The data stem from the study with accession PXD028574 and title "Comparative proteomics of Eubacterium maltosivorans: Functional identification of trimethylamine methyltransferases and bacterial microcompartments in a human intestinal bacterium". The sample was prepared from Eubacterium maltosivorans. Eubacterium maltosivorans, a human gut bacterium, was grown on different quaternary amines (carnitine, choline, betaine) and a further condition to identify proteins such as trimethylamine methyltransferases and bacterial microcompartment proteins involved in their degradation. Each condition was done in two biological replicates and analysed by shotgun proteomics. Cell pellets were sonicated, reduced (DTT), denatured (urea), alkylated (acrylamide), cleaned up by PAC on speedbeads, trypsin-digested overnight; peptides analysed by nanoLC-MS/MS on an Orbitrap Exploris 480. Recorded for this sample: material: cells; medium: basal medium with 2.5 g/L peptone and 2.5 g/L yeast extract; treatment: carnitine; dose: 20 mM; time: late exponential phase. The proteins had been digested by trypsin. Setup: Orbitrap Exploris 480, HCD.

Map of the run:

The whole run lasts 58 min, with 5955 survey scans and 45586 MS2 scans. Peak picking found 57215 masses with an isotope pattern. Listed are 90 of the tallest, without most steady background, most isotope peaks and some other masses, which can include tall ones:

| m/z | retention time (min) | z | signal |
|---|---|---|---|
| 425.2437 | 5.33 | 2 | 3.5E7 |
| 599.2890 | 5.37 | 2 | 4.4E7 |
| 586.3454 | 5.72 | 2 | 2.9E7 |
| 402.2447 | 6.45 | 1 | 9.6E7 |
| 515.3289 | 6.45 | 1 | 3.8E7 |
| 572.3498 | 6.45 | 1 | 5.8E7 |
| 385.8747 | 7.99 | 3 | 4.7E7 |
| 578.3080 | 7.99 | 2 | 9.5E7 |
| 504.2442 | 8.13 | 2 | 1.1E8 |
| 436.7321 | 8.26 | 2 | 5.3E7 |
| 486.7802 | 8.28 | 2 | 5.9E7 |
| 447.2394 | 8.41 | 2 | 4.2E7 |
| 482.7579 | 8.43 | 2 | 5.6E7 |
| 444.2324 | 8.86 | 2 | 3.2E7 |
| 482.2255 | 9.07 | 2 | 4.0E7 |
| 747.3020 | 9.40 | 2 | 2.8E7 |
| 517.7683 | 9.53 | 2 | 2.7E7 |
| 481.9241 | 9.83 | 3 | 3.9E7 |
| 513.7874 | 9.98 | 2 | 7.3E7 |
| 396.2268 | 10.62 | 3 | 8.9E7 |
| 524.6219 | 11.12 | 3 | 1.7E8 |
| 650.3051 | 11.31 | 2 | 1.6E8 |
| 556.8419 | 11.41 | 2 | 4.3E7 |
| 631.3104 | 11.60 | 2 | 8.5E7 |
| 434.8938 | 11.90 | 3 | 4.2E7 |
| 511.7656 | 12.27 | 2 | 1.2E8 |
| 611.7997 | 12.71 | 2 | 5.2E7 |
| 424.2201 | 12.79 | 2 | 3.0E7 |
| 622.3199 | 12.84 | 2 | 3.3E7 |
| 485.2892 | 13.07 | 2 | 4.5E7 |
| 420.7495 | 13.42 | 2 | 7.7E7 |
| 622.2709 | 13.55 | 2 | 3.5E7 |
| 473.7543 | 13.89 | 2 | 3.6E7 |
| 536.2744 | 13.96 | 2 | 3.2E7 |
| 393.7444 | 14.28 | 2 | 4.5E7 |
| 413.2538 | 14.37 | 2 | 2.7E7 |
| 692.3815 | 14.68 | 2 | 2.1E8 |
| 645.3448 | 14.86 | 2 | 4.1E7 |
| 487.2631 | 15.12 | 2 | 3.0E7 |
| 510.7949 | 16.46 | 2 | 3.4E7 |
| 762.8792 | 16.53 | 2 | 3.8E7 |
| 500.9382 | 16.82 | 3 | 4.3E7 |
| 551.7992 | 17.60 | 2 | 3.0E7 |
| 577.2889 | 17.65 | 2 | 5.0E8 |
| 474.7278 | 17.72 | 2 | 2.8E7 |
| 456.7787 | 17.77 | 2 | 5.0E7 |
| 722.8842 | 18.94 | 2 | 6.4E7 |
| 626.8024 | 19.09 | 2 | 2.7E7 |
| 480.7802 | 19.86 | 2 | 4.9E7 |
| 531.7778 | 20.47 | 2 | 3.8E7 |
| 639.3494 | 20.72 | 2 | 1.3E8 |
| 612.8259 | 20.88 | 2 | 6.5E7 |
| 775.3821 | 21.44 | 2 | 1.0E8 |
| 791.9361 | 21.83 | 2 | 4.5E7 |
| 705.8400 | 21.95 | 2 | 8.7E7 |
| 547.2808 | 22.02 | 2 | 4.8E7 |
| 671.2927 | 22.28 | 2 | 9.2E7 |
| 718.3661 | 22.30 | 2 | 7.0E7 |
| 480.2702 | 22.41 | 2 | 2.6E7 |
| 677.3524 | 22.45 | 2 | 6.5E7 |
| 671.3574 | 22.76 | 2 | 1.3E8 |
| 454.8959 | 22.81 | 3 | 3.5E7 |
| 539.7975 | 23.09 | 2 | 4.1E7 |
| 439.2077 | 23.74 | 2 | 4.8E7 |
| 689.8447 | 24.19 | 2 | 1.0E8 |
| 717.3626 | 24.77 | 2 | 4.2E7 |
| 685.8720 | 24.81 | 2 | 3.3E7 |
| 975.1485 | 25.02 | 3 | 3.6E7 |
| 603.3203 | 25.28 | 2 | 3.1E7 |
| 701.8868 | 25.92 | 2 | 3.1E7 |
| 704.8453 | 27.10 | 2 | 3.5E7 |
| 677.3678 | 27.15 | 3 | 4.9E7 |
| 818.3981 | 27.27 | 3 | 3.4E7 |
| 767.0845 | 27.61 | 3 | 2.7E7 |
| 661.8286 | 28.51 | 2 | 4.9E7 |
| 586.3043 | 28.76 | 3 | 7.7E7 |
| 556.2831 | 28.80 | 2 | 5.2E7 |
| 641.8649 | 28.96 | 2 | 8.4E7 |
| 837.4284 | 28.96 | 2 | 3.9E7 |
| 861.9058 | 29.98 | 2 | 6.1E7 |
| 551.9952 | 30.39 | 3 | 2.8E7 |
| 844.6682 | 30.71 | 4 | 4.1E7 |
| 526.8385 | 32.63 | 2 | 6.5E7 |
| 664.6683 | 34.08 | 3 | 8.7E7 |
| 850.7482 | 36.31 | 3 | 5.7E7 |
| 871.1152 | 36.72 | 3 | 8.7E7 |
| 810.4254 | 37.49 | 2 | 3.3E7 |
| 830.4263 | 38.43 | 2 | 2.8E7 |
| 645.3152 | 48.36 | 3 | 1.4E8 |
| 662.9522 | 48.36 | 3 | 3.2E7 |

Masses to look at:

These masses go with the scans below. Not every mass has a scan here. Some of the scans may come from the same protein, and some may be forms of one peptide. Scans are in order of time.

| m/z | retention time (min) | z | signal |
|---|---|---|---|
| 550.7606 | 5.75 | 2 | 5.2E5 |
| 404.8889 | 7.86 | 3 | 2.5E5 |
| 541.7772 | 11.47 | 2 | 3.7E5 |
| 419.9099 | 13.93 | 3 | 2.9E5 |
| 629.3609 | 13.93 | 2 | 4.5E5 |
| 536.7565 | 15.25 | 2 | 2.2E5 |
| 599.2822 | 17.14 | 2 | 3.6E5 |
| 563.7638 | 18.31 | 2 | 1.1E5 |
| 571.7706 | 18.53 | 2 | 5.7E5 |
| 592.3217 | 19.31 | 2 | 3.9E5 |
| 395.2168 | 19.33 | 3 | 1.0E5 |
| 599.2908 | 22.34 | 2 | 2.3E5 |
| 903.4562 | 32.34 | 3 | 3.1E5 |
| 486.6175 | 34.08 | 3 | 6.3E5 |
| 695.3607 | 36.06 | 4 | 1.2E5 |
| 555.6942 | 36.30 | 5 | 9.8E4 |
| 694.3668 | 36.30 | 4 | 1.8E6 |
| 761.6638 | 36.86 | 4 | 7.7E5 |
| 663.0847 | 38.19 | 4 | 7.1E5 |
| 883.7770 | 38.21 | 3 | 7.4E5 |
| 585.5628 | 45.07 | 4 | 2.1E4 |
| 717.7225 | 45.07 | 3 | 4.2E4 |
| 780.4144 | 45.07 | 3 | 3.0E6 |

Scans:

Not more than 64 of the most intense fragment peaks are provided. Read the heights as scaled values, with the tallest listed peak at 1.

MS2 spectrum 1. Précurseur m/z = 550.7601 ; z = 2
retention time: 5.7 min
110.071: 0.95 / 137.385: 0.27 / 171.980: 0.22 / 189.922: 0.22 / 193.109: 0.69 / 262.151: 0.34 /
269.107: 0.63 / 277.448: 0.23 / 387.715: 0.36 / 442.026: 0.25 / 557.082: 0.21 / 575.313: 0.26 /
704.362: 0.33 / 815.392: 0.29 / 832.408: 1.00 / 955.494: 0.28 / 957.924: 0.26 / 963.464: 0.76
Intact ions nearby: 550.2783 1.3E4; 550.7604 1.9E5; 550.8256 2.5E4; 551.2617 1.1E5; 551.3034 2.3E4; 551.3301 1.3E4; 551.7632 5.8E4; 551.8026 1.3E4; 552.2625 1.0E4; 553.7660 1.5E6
Fragment assignments: y2 +SR (262.15); y5 +AIE (575.31); y6 +E (704.36); y7 +Q (832.41); y8 +M (963.46); b2 +HM (269.11); y7-NH3 (815.39); H immonium (110.07)
Best candidate: HMQEAIESR, probability 0.99
From: Gfo/Idh/MocA family oxidoreductase (CPZ25_003005, A0A4P9C6W1)

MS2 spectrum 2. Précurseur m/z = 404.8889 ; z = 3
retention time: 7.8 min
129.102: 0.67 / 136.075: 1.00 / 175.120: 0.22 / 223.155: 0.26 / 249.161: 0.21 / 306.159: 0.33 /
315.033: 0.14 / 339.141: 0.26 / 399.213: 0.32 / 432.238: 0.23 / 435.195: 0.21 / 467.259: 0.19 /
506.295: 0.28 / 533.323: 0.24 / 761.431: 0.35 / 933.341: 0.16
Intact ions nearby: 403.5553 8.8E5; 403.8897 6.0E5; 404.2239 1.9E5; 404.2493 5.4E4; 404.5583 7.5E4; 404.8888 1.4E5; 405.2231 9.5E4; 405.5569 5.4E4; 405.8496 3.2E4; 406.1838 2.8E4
Fragment assignments: y1 +R (175.12); y2 +M (306.16); y4 +KV (533.32); y6 +VE (761.43); y8^2 +HI (506.30); b3 +SNH (339.14); b4-NH3 (435.20); parent-NH3^3 (399.21)
Best candidate: SNHIVEKVMR, probability 0.99
From: 3-deoxy-7-phosphoheptulonate synthase (aroF, A0A4P9C9W5)

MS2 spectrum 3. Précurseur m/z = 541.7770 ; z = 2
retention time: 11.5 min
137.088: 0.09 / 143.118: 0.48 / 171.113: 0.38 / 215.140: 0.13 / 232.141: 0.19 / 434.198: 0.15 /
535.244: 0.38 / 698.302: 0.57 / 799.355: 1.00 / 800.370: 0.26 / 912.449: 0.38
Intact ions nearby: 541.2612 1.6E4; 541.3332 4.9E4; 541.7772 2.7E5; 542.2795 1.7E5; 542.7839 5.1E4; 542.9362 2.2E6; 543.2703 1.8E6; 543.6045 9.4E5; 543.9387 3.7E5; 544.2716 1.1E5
Fragment assignments: y2 +GR (232.14); y4 +SD (434.20); y5 +T (535.24); y6 +Y (698.30); y7 +T (799.36); y8 +I (912.45); b2 +AV (171.11); a2 (143.12); int(IT) (215.14)
Best candidate: AVITYTSDGR, probability 0.99
From: Gfo/Idh/MocA family oxidoreductase (CPZ25_003005, A0A4P9C6W1)

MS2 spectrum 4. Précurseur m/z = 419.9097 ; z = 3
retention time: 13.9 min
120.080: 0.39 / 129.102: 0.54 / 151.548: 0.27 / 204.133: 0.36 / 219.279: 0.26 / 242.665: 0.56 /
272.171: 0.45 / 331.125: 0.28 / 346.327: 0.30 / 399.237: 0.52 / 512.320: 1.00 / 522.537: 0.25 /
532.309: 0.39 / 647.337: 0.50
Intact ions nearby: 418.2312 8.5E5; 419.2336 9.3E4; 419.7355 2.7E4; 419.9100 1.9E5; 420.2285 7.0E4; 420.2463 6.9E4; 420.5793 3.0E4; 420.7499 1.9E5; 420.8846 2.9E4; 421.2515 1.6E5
Fragment assignments: y2 +GK (204.13); y6 (532.31); y7 +D (647.34); b3 +LRE (399.24); b4 +I (512.32); y1-H2O (129.10); int(DSGA) (331.13)
Best candidate: LREIVDSGAIGK, probability 0.90
From: Gfo/Idh/MocA family oxidoreductase (CPZ25_003005, A0A4P9C6W1)

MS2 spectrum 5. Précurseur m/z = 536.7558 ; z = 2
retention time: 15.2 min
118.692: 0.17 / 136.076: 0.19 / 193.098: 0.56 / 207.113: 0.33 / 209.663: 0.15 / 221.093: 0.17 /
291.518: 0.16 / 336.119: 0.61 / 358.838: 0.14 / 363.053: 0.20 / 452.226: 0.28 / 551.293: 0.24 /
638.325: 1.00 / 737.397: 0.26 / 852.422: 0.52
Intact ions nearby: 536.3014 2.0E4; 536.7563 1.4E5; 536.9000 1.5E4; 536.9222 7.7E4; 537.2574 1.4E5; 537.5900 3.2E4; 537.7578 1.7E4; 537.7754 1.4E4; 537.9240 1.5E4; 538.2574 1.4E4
Fragment assignments: y3 +YNR (452.23); y4 +V (551.29); y5 +S (638.33); y6 +V (737.40); y7 +D (852.42); b2 +GY (221.09); b3 +D (336.12); a2 (193.10); Y immonium (136.08)
Best candidate: GYDVSVYNR, probability 0.99
From: NAD(P)-dependent oxidoreductase (CPZ25_018755, A0A4V1GMH1)

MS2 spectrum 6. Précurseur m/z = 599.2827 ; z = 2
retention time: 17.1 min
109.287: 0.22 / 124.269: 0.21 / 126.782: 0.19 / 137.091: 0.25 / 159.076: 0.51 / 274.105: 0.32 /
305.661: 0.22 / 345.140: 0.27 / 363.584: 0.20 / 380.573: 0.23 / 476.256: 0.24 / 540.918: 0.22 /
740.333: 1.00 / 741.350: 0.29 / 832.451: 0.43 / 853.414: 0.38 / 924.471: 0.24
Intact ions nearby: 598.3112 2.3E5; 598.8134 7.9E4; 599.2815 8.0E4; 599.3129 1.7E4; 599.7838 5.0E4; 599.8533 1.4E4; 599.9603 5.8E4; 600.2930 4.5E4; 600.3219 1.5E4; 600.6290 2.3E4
Fragment assignments: y5 (740.33); y6 +L (853.41); y7 +A (924.47); b2 +TG (159.08); b3 +D (274.11); b4 +A (345.14)
Best candidate: TGDALC(pam)YEVR, probability 0.35
From: Gfo/Idh/MocA family oxidoreductase (CPZ25_003005, A0A4P9C6W1), if the peptide is right

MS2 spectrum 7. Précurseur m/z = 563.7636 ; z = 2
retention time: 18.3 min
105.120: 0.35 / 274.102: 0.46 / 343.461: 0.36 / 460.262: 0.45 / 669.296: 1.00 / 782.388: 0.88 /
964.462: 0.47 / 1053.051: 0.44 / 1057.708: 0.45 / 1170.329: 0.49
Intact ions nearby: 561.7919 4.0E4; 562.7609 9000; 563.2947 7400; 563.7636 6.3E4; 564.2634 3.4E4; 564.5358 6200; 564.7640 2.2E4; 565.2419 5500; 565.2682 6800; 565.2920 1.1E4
Fragment assignments: y5 (669.30); y6 +L (782.39); b3 +TGD (274.10)
Best candidate: TGDALCYEVR, probability 0.90
From: Gfo/Idh/MocA family oxidoreductase (CPZ25_003005, A0A4P9C6W1)

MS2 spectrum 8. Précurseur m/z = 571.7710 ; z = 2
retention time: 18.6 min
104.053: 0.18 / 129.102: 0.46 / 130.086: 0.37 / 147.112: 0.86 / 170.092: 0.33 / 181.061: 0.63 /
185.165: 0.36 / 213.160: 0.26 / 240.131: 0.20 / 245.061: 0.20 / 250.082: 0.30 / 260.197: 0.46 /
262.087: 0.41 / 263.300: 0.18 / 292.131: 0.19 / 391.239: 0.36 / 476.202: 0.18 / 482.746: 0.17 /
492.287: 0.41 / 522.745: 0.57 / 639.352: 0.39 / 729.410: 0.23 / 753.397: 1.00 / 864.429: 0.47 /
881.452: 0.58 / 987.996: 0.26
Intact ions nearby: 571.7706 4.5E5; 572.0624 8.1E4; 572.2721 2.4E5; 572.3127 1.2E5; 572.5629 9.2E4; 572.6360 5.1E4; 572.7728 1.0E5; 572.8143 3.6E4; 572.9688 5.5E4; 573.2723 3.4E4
Fragment assignments: y1 +K (147.11); y2 +L (260.20); y3 +M (391.24); y4 +T (492.29); y5 +F (639.35); y6 +N (753.40); y7 +Q (881.45); b2 +NM(ox) (262.09); y1-H2O (129.10); y1-NH3 (130.09); y7-NH3 (864.43); b2-NH3 (245.06); M immonium (104.05)
Best candidate: NM(ox)QNFTMLK, probability 0.99
From: 3-deoxy-7-phosphoheptulonate synthase (aroF, A0A4P9C9W5)

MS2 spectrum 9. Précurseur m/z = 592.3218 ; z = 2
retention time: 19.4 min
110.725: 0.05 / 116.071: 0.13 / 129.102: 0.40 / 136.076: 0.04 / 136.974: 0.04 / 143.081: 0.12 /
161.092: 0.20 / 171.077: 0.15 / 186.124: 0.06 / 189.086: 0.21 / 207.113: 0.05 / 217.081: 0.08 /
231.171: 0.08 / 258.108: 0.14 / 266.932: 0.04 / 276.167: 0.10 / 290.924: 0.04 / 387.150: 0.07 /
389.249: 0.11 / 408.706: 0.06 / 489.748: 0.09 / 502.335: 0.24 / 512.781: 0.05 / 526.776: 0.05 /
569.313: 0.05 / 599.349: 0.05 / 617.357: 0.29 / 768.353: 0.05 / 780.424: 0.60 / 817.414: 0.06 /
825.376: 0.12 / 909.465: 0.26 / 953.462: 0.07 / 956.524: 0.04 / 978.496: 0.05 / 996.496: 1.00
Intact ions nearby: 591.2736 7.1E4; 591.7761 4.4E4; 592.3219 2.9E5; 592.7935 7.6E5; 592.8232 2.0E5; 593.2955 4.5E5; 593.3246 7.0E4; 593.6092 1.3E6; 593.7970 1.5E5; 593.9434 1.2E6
Fragment assignments: y2 +VL (231.17); b6 (768.35); b7 +G (825.38); b8 +K (953.46); b9^2 +V (526.78); Y immonium (136.08)
Best candidate: KYAEFEGKVL, probability 0.90
From: 3-deoxy-7-phosphoheptulonate synthase (aroF, A0A4P9C9W5)
Likely interfering peptide: STSEYDLITR (2+, m/z 592.79): b2 (189.09); y2 (276.17); y3 (389.25); y4 (502.34); y5 (617.36); y6 (780.42); y7 (909.47); y8 (996.50)

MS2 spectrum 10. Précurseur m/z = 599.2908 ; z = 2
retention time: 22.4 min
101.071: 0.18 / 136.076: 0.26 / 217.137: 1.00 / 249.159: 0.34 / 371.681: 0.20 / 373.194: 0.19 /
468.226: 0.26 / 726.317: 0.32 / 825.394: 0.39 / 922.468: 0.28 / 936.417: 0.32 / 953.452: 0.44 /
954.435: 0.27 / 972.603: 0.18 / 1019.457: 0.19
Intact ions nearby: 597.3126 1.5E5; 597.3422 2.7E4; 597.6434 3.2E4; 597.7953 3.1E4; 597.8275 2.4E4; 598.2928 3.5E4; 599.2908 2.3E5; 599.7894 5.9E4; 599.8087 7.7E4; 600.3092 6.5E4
Fragment assignments: y6 (726.32); y7 +V (825.39); y8 +Q (953.45); b3 +MIQ (373.19); y8-NH3 (936.42); y8-H2O^2 (468.23); a2 (217.14); Q immonium (101.07)
Best candidate: MIQVNFGSC(pam)K, probability 0.35
From: Gfo/Idh/MocA family oxidoreductase (CPZ25_003005, A0A4P9C6W1), if the peptide is right

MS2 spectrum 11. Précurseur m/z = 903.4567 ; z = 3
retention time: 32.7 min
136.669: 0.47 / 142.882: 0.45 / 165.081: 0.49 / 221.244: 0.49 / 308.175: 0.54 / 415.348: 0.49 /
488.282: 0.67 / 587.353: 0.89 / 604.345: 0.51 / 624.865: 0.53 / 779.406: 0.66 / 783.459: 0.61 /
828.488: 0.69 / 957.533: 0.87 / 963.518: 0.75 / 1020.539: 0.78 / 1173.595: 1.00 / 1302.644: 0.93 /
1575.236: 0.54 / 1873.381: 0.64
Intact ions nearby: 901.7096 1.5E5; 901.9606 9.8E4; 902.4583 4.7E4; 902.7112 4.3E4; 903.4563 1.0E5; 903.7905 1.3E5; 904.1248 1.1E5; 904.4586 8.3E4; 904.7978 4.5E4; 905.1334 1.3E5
Fragment assignments: y4 (488.28); y5 +V (587.35); y7 +QI (828.49); y8 +E (957.53); y10 +SE (1173.60); y11 +E (1302.64); b8 (779.41); b10 +IA (963.52); b11 +G (1020.54)
Best candidate: IGEGHVSVIAGPCSVESEEQIVEIAR, probability 0.90
From: 3-deoxy-7-phosphoheptulonate synthase (aroF, A0A4P9C9W5)

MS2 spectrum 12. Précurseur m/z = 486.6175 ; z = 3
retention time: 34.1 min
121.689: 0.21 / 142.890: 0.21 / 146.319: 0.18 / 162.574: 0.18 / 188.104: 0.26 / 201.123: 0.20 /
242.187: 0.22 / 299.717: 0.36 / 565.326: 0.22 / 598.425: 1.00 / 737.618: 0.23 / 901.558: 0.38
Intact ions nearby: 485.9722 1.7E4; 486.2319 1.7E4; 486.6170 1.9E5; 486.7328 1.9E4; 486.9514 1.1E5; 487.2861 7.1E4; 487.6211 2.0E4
Fragment assignments: y5 (598.43); y5^2 (299.72); y8 +SCI (901.56); y10^2 +DL (565.33); a2 (188.10); int(LS) (201.12); int(LK) (242.19)
Best candidate: NTLDLSCIPLLKK, probability 0.90
From: 3-deoxy-7-phosphoheptulonate synthase (aroF, A0A4P9C9W5)

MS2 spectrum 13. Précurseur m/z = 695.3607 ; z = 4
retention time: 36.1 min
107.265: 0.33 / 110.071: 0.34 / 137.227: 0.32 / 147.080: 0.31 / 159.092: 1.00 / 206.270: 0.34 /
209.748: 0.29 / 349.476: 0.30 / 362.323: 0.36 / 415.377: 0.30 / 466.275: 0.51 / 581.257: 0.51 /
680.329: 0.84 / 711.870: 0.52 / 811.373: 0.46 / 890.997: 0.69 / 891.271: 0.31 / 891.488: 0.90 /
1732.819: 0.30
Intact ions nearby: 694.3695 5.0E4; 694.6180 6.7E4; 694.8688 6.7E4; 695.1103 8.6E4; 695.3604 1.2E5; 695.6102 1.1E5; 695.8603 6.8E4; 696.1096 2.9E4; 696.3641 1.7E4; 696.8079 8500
Fragment assignments: y5 (581.26); y6 +V (680.33); y7 +M (811.37); b4 (466.28); b17^2 (891.00); H immonium (110.07); W immonium (159.09)
Best candidate: KSHLPVIIDPSHATGINWMVESMSK as its M+1 isotope, probability 0.60
From: 3-deoxy-7-phosphoheptulonate synthase (aroF, A0A4P9C9W5), if the peptide is right

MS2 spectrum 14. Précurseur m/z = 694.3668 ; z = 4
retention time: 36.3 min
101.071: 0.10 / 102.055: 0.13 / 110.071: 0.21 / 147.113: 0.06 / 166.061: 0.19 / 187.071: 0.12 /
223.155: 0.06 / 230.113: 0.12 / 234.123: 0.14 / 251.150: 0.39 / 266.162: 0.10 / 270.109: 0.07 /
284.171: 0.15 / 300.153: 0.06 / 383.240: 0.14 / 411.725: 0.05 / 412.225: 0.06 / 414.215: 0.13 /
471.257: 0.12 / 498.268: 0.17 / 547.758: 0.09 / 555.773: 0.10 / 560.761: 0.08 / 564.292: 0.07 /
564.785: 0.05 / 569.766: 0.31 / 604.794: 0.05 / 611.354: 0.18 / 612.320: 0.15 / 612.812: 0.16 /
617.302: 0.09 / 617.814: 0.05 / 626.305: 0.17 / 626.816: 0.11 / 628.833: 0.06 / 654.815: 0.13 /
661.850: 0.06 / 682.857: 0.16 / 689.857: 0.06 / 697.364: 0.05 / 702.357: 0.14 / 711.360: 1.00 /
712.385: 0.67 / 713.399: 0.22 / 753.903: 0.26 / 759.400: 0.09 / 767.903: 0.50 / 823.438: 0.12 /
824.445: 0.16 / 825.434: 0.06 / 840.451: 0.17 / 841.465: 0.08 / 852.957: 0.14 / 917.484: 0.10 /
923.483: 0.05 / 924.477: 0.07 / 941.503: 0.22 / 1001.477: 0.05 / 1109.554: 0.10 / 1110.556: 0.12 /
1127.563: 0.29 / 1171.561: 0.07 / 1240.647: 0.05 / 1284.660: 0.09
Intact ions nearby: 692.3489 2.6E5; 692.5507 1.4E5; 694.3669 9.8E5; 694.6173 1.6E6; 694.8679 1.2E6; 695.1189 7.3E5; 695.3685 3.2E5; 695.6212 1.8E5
Fragment assignments: y1 +K (147.11); y2 +H (284.17); y3 +V (383.24); y4 +D (498.27); y5 +I (611.35); y7 +QT (840.45); y8 +T (941.50); y8^2 (471.26); y10 +GE (1127.56); y10^2 (564.29); y11 +I (1240.65); b2 +IH (251.15); b3 +Y (414.22); b10^2 (569.77); b11^2 +I (626.31); b12^2 +L (682.86); b13^2 +G (711.36); b14^2 +L (767.90); b15^2 +I (824.45); b16^2 +G (852.96); b17^2 +E (917.48); y2-H2O (266.16); y7-NH3 (823.44); y7-H2O^2 (411.73); y7-NH3^2 (412.23); y8-H2O (923.48); y8-NH3 (924.48); y10-H2O (1109.55); y10-NH3 (1110.56); y10-NH3^2 (555.77); y11-NH3^2 (612.32); y13-NH3^2 (697.36); y14-NH3^2 (753.90); b10-H2O^2 (560.76); b11-H2O^2 (617.30); b13-H2O^2 (702.36); b14-NH3^2 (759.40); a2 (223.16); parent-H2O^4 (689.86); int(GE) (187.07); int(TQ) (230.11); int(IGE) (300.15); Q immonium (101.07); E immonium (102.06); H immonium (110.07)
Best candidate: IHYSQGVDHTILGLIGETQTIDVHK, probability 0.99
From: 3-deoxy-7-phosphoheptulonate synthase (aroF, A0A4P9C9W5)

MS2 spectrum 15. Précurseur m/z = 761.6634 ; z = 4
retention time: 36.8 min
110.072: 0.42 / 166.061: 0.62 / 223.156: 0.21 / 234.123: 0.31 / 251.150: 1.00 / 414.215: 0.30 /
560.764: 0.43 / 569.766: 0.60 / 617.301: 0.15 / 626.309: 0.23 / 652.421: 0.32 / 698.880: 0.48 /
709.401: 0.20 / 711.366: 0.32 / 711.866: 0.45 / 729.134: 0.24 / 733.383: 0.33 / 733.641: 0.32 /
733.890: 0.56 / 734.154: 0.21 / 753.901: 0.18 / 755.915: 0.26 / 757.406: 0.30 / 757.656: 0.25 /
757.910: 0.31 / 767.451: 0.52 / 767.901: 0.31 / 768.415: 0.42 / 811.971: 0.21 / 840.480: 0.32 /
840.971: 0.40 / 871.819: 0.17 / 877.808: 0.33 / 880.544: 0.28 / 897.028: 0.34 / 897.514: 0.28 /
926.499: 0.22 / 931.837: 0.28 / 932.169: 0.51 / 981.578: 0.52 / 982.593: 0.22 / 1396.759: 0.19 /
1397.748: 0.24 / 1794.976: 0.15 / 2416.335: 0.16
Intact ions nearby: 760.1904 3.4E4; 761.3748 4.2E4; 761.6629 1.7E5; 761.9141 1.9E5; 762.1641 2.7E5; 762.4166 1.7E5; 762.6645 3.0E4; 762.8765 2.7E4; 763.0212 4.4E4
Against scan 14, the neutral mass is about 269.19 Da heavier. Recurring here: that scan's b2, b3, b10^2, b11^2, b13^2 and b14^2. Moved by the same mass, divided by the ion's charge: that scan's y3 to 652.42 (y5 here), y4 to 767.45 (y6 here), y5 to 880.54 (y7 here), y10 to 1396.76 (y12 here), y10^2 to 698.88 (y12^2 here).
Fragment assignments: y5 (652.42); y6 +D (767.45); y7 +I (880.54); y8 +T (981.58); y12 (1396.76); y12^2 (698.88); y14^2 +LI (811.97); y15^2 +G (840.48); y16^2 +L (897.03); y25^3 (931.84); b2 +IH (251.15); b3 +Y (414.22); b10^2 (569.77); b11^2 +I (626.31); b13^2 +LG (711.37); b14^2 +L (767.90); b10-H2O^2 (560.76); b11-H2O^2 (617.30); a2 (223.16); parent-NH3^4 (757.41); H immonium (110.07); b13^2 isotope (711.87); parent-NH3^4 isotope (757.66); parent-NH3^4 2nd isotope (757.91); y25^3 isotope (932.17)
Best candidate: IHYSQGVDHTILGLIGETQTIDVHKLR, probability 0.90
From: 3-deoxy-7-phosphoheptulonate synthase (aroF, A0A4P9C9W5)

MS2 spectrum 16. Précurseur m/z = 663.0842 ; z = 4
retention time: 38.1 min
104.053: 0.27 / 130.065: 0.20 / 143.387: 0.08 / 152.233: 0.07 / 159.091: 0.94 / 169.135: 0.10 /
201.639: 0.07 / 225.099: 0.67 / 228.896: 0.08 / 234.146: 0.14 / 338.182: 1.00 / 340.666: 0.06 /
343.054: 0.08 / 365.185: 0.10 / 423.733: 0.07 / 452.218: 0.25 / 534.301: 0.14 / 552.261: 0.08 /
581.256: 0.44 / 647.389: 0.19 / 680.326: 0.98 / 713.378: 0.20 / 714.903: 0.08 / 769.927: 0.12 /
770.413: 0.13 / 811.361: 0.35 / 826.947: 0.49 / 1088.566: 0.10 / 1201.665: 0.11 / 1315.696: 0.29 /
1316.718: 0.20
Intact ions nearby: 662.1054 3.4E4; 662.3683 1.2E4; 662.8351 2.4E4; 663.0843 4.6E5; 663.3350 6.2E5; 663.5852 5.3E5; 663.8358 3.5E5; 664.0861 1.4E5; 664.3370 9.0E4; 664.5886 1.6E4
Fragment assignments: y2 +SK (234.15); y3 +M (365.19); y4 +S (452.22); y5 +E (581.26); y6 +V (680.33); y6^2 (340.67); y7 +M (811.36); b2 +SH (225.10); b3 +L (338.18); b5 +PV (534.30); b6 +I (647.39); b14^2 (713.38); b15^2 +I (769.93); b16^2 +N (826.95); M immonium (104.05); W immonium (159.09)
Best candidate: SHLPVIIDPSHATGINWMVESMSK, probability 0.99
From: 3-deoxy-7-phosphoheptulonate synthase (aroF, A0A4P9C9W5)

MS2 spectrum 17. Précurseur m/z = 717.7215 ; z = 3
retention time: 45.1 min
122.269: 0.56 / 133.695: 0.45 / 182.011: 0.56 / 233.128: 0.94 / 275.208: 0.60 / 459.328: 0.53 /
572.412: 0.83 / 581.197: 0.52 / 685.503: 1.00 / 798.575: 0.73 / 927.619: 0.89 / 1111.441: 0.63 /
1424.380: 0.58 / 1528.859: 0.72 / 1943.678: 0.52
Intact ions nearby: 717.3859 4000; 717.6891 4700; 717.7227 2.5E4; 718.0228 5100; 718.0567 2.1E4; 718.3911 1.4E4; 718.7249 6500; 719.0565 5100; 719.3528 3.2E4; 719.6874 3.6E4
Fragment assignments: y2 +KK (275.21); y4 +LA (459.33); y5 +L (572.41); y6 +L (685.50); y7 +L (798.58); y8 +E (927.62); y15 (1528.86); b11 (1111.44); a2 (233.13)
Best candidate: PYSFQGMGADGLELLLLAKK, probability 0.90
From: 3-deoxy-7-phosphoheptulonate synthase (aroF, A0A4P9C9W5)

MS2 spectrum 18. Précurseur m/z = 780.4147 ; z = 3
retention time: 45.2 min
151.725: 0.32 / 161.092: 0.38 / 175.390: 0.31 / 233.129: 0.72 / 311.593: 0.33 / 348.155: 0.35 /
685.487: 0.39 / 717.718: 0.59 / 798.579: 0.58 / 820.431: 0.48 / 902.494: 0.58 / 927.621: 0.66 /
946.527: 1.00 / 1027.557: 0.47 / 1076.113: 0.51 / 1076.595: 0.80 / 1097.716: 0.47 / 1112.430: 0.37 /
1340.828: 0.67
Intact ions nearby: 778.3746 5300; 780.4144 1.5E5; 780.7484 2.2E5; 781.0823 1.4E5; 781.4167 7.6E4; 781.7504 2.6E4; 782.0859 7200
Against scan 17, this peptide measures about 188.08 Da heavier. The two peak together, so the shorter may have broken off the longer in the ion source. Shared peaks include that scan's y6, y7 and y8.
Fragment assignments: y6 (685.49); y7 +L (798.58); y8 +E (927.62); y10 +GL (1097.72); y13 +GAD (1340.83); y17^2 (902.49); y19^2 +YS (1027.56); y20^3 +P (717.72); a2 (161.09); int(SPY) (348.16)
Best candidate: TSPYSFQGMGADGLELLLLAKK, probability 0.90
From: 3-deoxy-7-phosphoheptulonate synthase (aroF, A0A4P9C9W5)

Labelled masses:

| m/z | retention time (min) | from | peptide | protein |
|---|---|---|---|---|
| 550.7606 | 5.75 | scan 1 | HMQEAIESR | Gfo/Idh/MocA family oxidoreductase (A0A4P9C6W1) |
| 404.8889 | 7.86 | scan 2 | SNHIVEKVMR | aroF |
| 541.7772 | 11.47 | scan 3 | AVITYTSDGR | Gfo/Idh/MocA family oxidoreductase (A0A4P9C6W1) |
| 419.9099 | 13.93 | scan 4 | LREIVDSGAIGK | Gfo/Idh/MocA family oxidoreductase (A0A4P9C6W1) |
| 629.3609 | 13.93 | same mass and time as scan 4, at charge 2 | LREIVDSGAIGK | Gfo/Idh/MocA family oxidoreductase (A0A4P9C6W1) |
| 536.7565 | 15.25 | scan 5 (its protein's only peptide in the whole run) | GYDVSVYNR | NAD(P)-dependent oxidoreductase (A0A4V1GMH1) (rests on one peptide) |
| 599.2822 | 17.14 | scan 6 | TGDALC(pam)YEVR (only a guess) | Gfo/Idh/MocA family oxidoreductase (A0A4P9C6W1), if the peptide is right |
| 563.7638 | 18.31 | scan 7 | TGDALCYEVR | Gfo/Idh/MocA family oxidoreductase (A0A4P9C6W1) |
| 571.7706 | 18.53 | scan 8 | NM(ox)QNFTMLK | aroF |
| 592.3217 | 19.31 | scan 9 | KYAEFEGKVL | aroF |
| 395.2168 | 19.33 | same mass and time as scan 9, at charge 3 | KYAEFEGKVL | aroF |
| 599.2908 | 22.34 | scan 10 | MIQVNFGSC(pam)K (only a guess) | Gfo/Idh/MocA family oxidoreductase (A0A4P9C6W1), if the peptide is right |
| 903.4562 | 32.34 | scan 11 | IGEGHVSVIAGPCSVESEEQIVEIAR | aroF |
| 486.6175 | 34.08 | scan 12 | NTLDLSCIPLLKK | aroF |
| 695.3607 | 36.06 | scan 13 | KSHLPVIIDPSHATGINWMVESMSK as its M+1 isotope (uncertain) | aroF, if the peptide is right |
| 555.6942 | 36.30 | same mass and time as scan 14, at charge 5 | IHYSQGVDHTILGLIGETQTIDVHK | aroF |
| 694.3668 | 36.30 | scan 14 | IHYSQGVDHTILGLIGETQTIDVHK | aroF |
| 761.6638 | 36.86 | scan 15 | IHYSQGVDHTILGLIGETQTIDVHKLR | aroF |
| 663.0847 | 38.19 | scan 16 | SHLPVIIDPSHATGINWMVESMSK | aroF |
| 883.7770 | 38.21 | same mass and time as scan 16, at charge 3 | SHLPVIIDPSHATGINWMVESMSK | aroF |
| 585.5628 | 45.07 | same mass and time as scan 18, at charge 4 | TSPYSFQGMGADGLELLLLAKK | aroF |
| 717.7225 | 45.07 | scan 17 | PYSFQGMGADGLELLLLAKK | aroF |
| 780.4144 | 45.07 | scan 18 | TSPYSFQGMGADGLELLLLAKK | aroF |

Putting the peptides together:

- Scans 1, 3, 4 and 7: 4 peptides of Gfo/Idh/MocA family oxidoreductase (CPZ25_003005, A0A4P9C6W1). These scans cover residues 133-144, 257-266 and 275-293 of its 323 residues. Scans 6 and 10 may belong here too.
- Scans 2, 8, 9, 11, 12, 14, 15, 16, 17 and 18: 10 peptides of 3-deoxy-7-phosphoheptulonate synthase (aroF, A0A4P9C9W5). These scans cover residues 28-64, 90-115, 134-155, 186-194, 247-259, 261-284 and 327-336 of its 336 residues. Scan 13 may belong here too.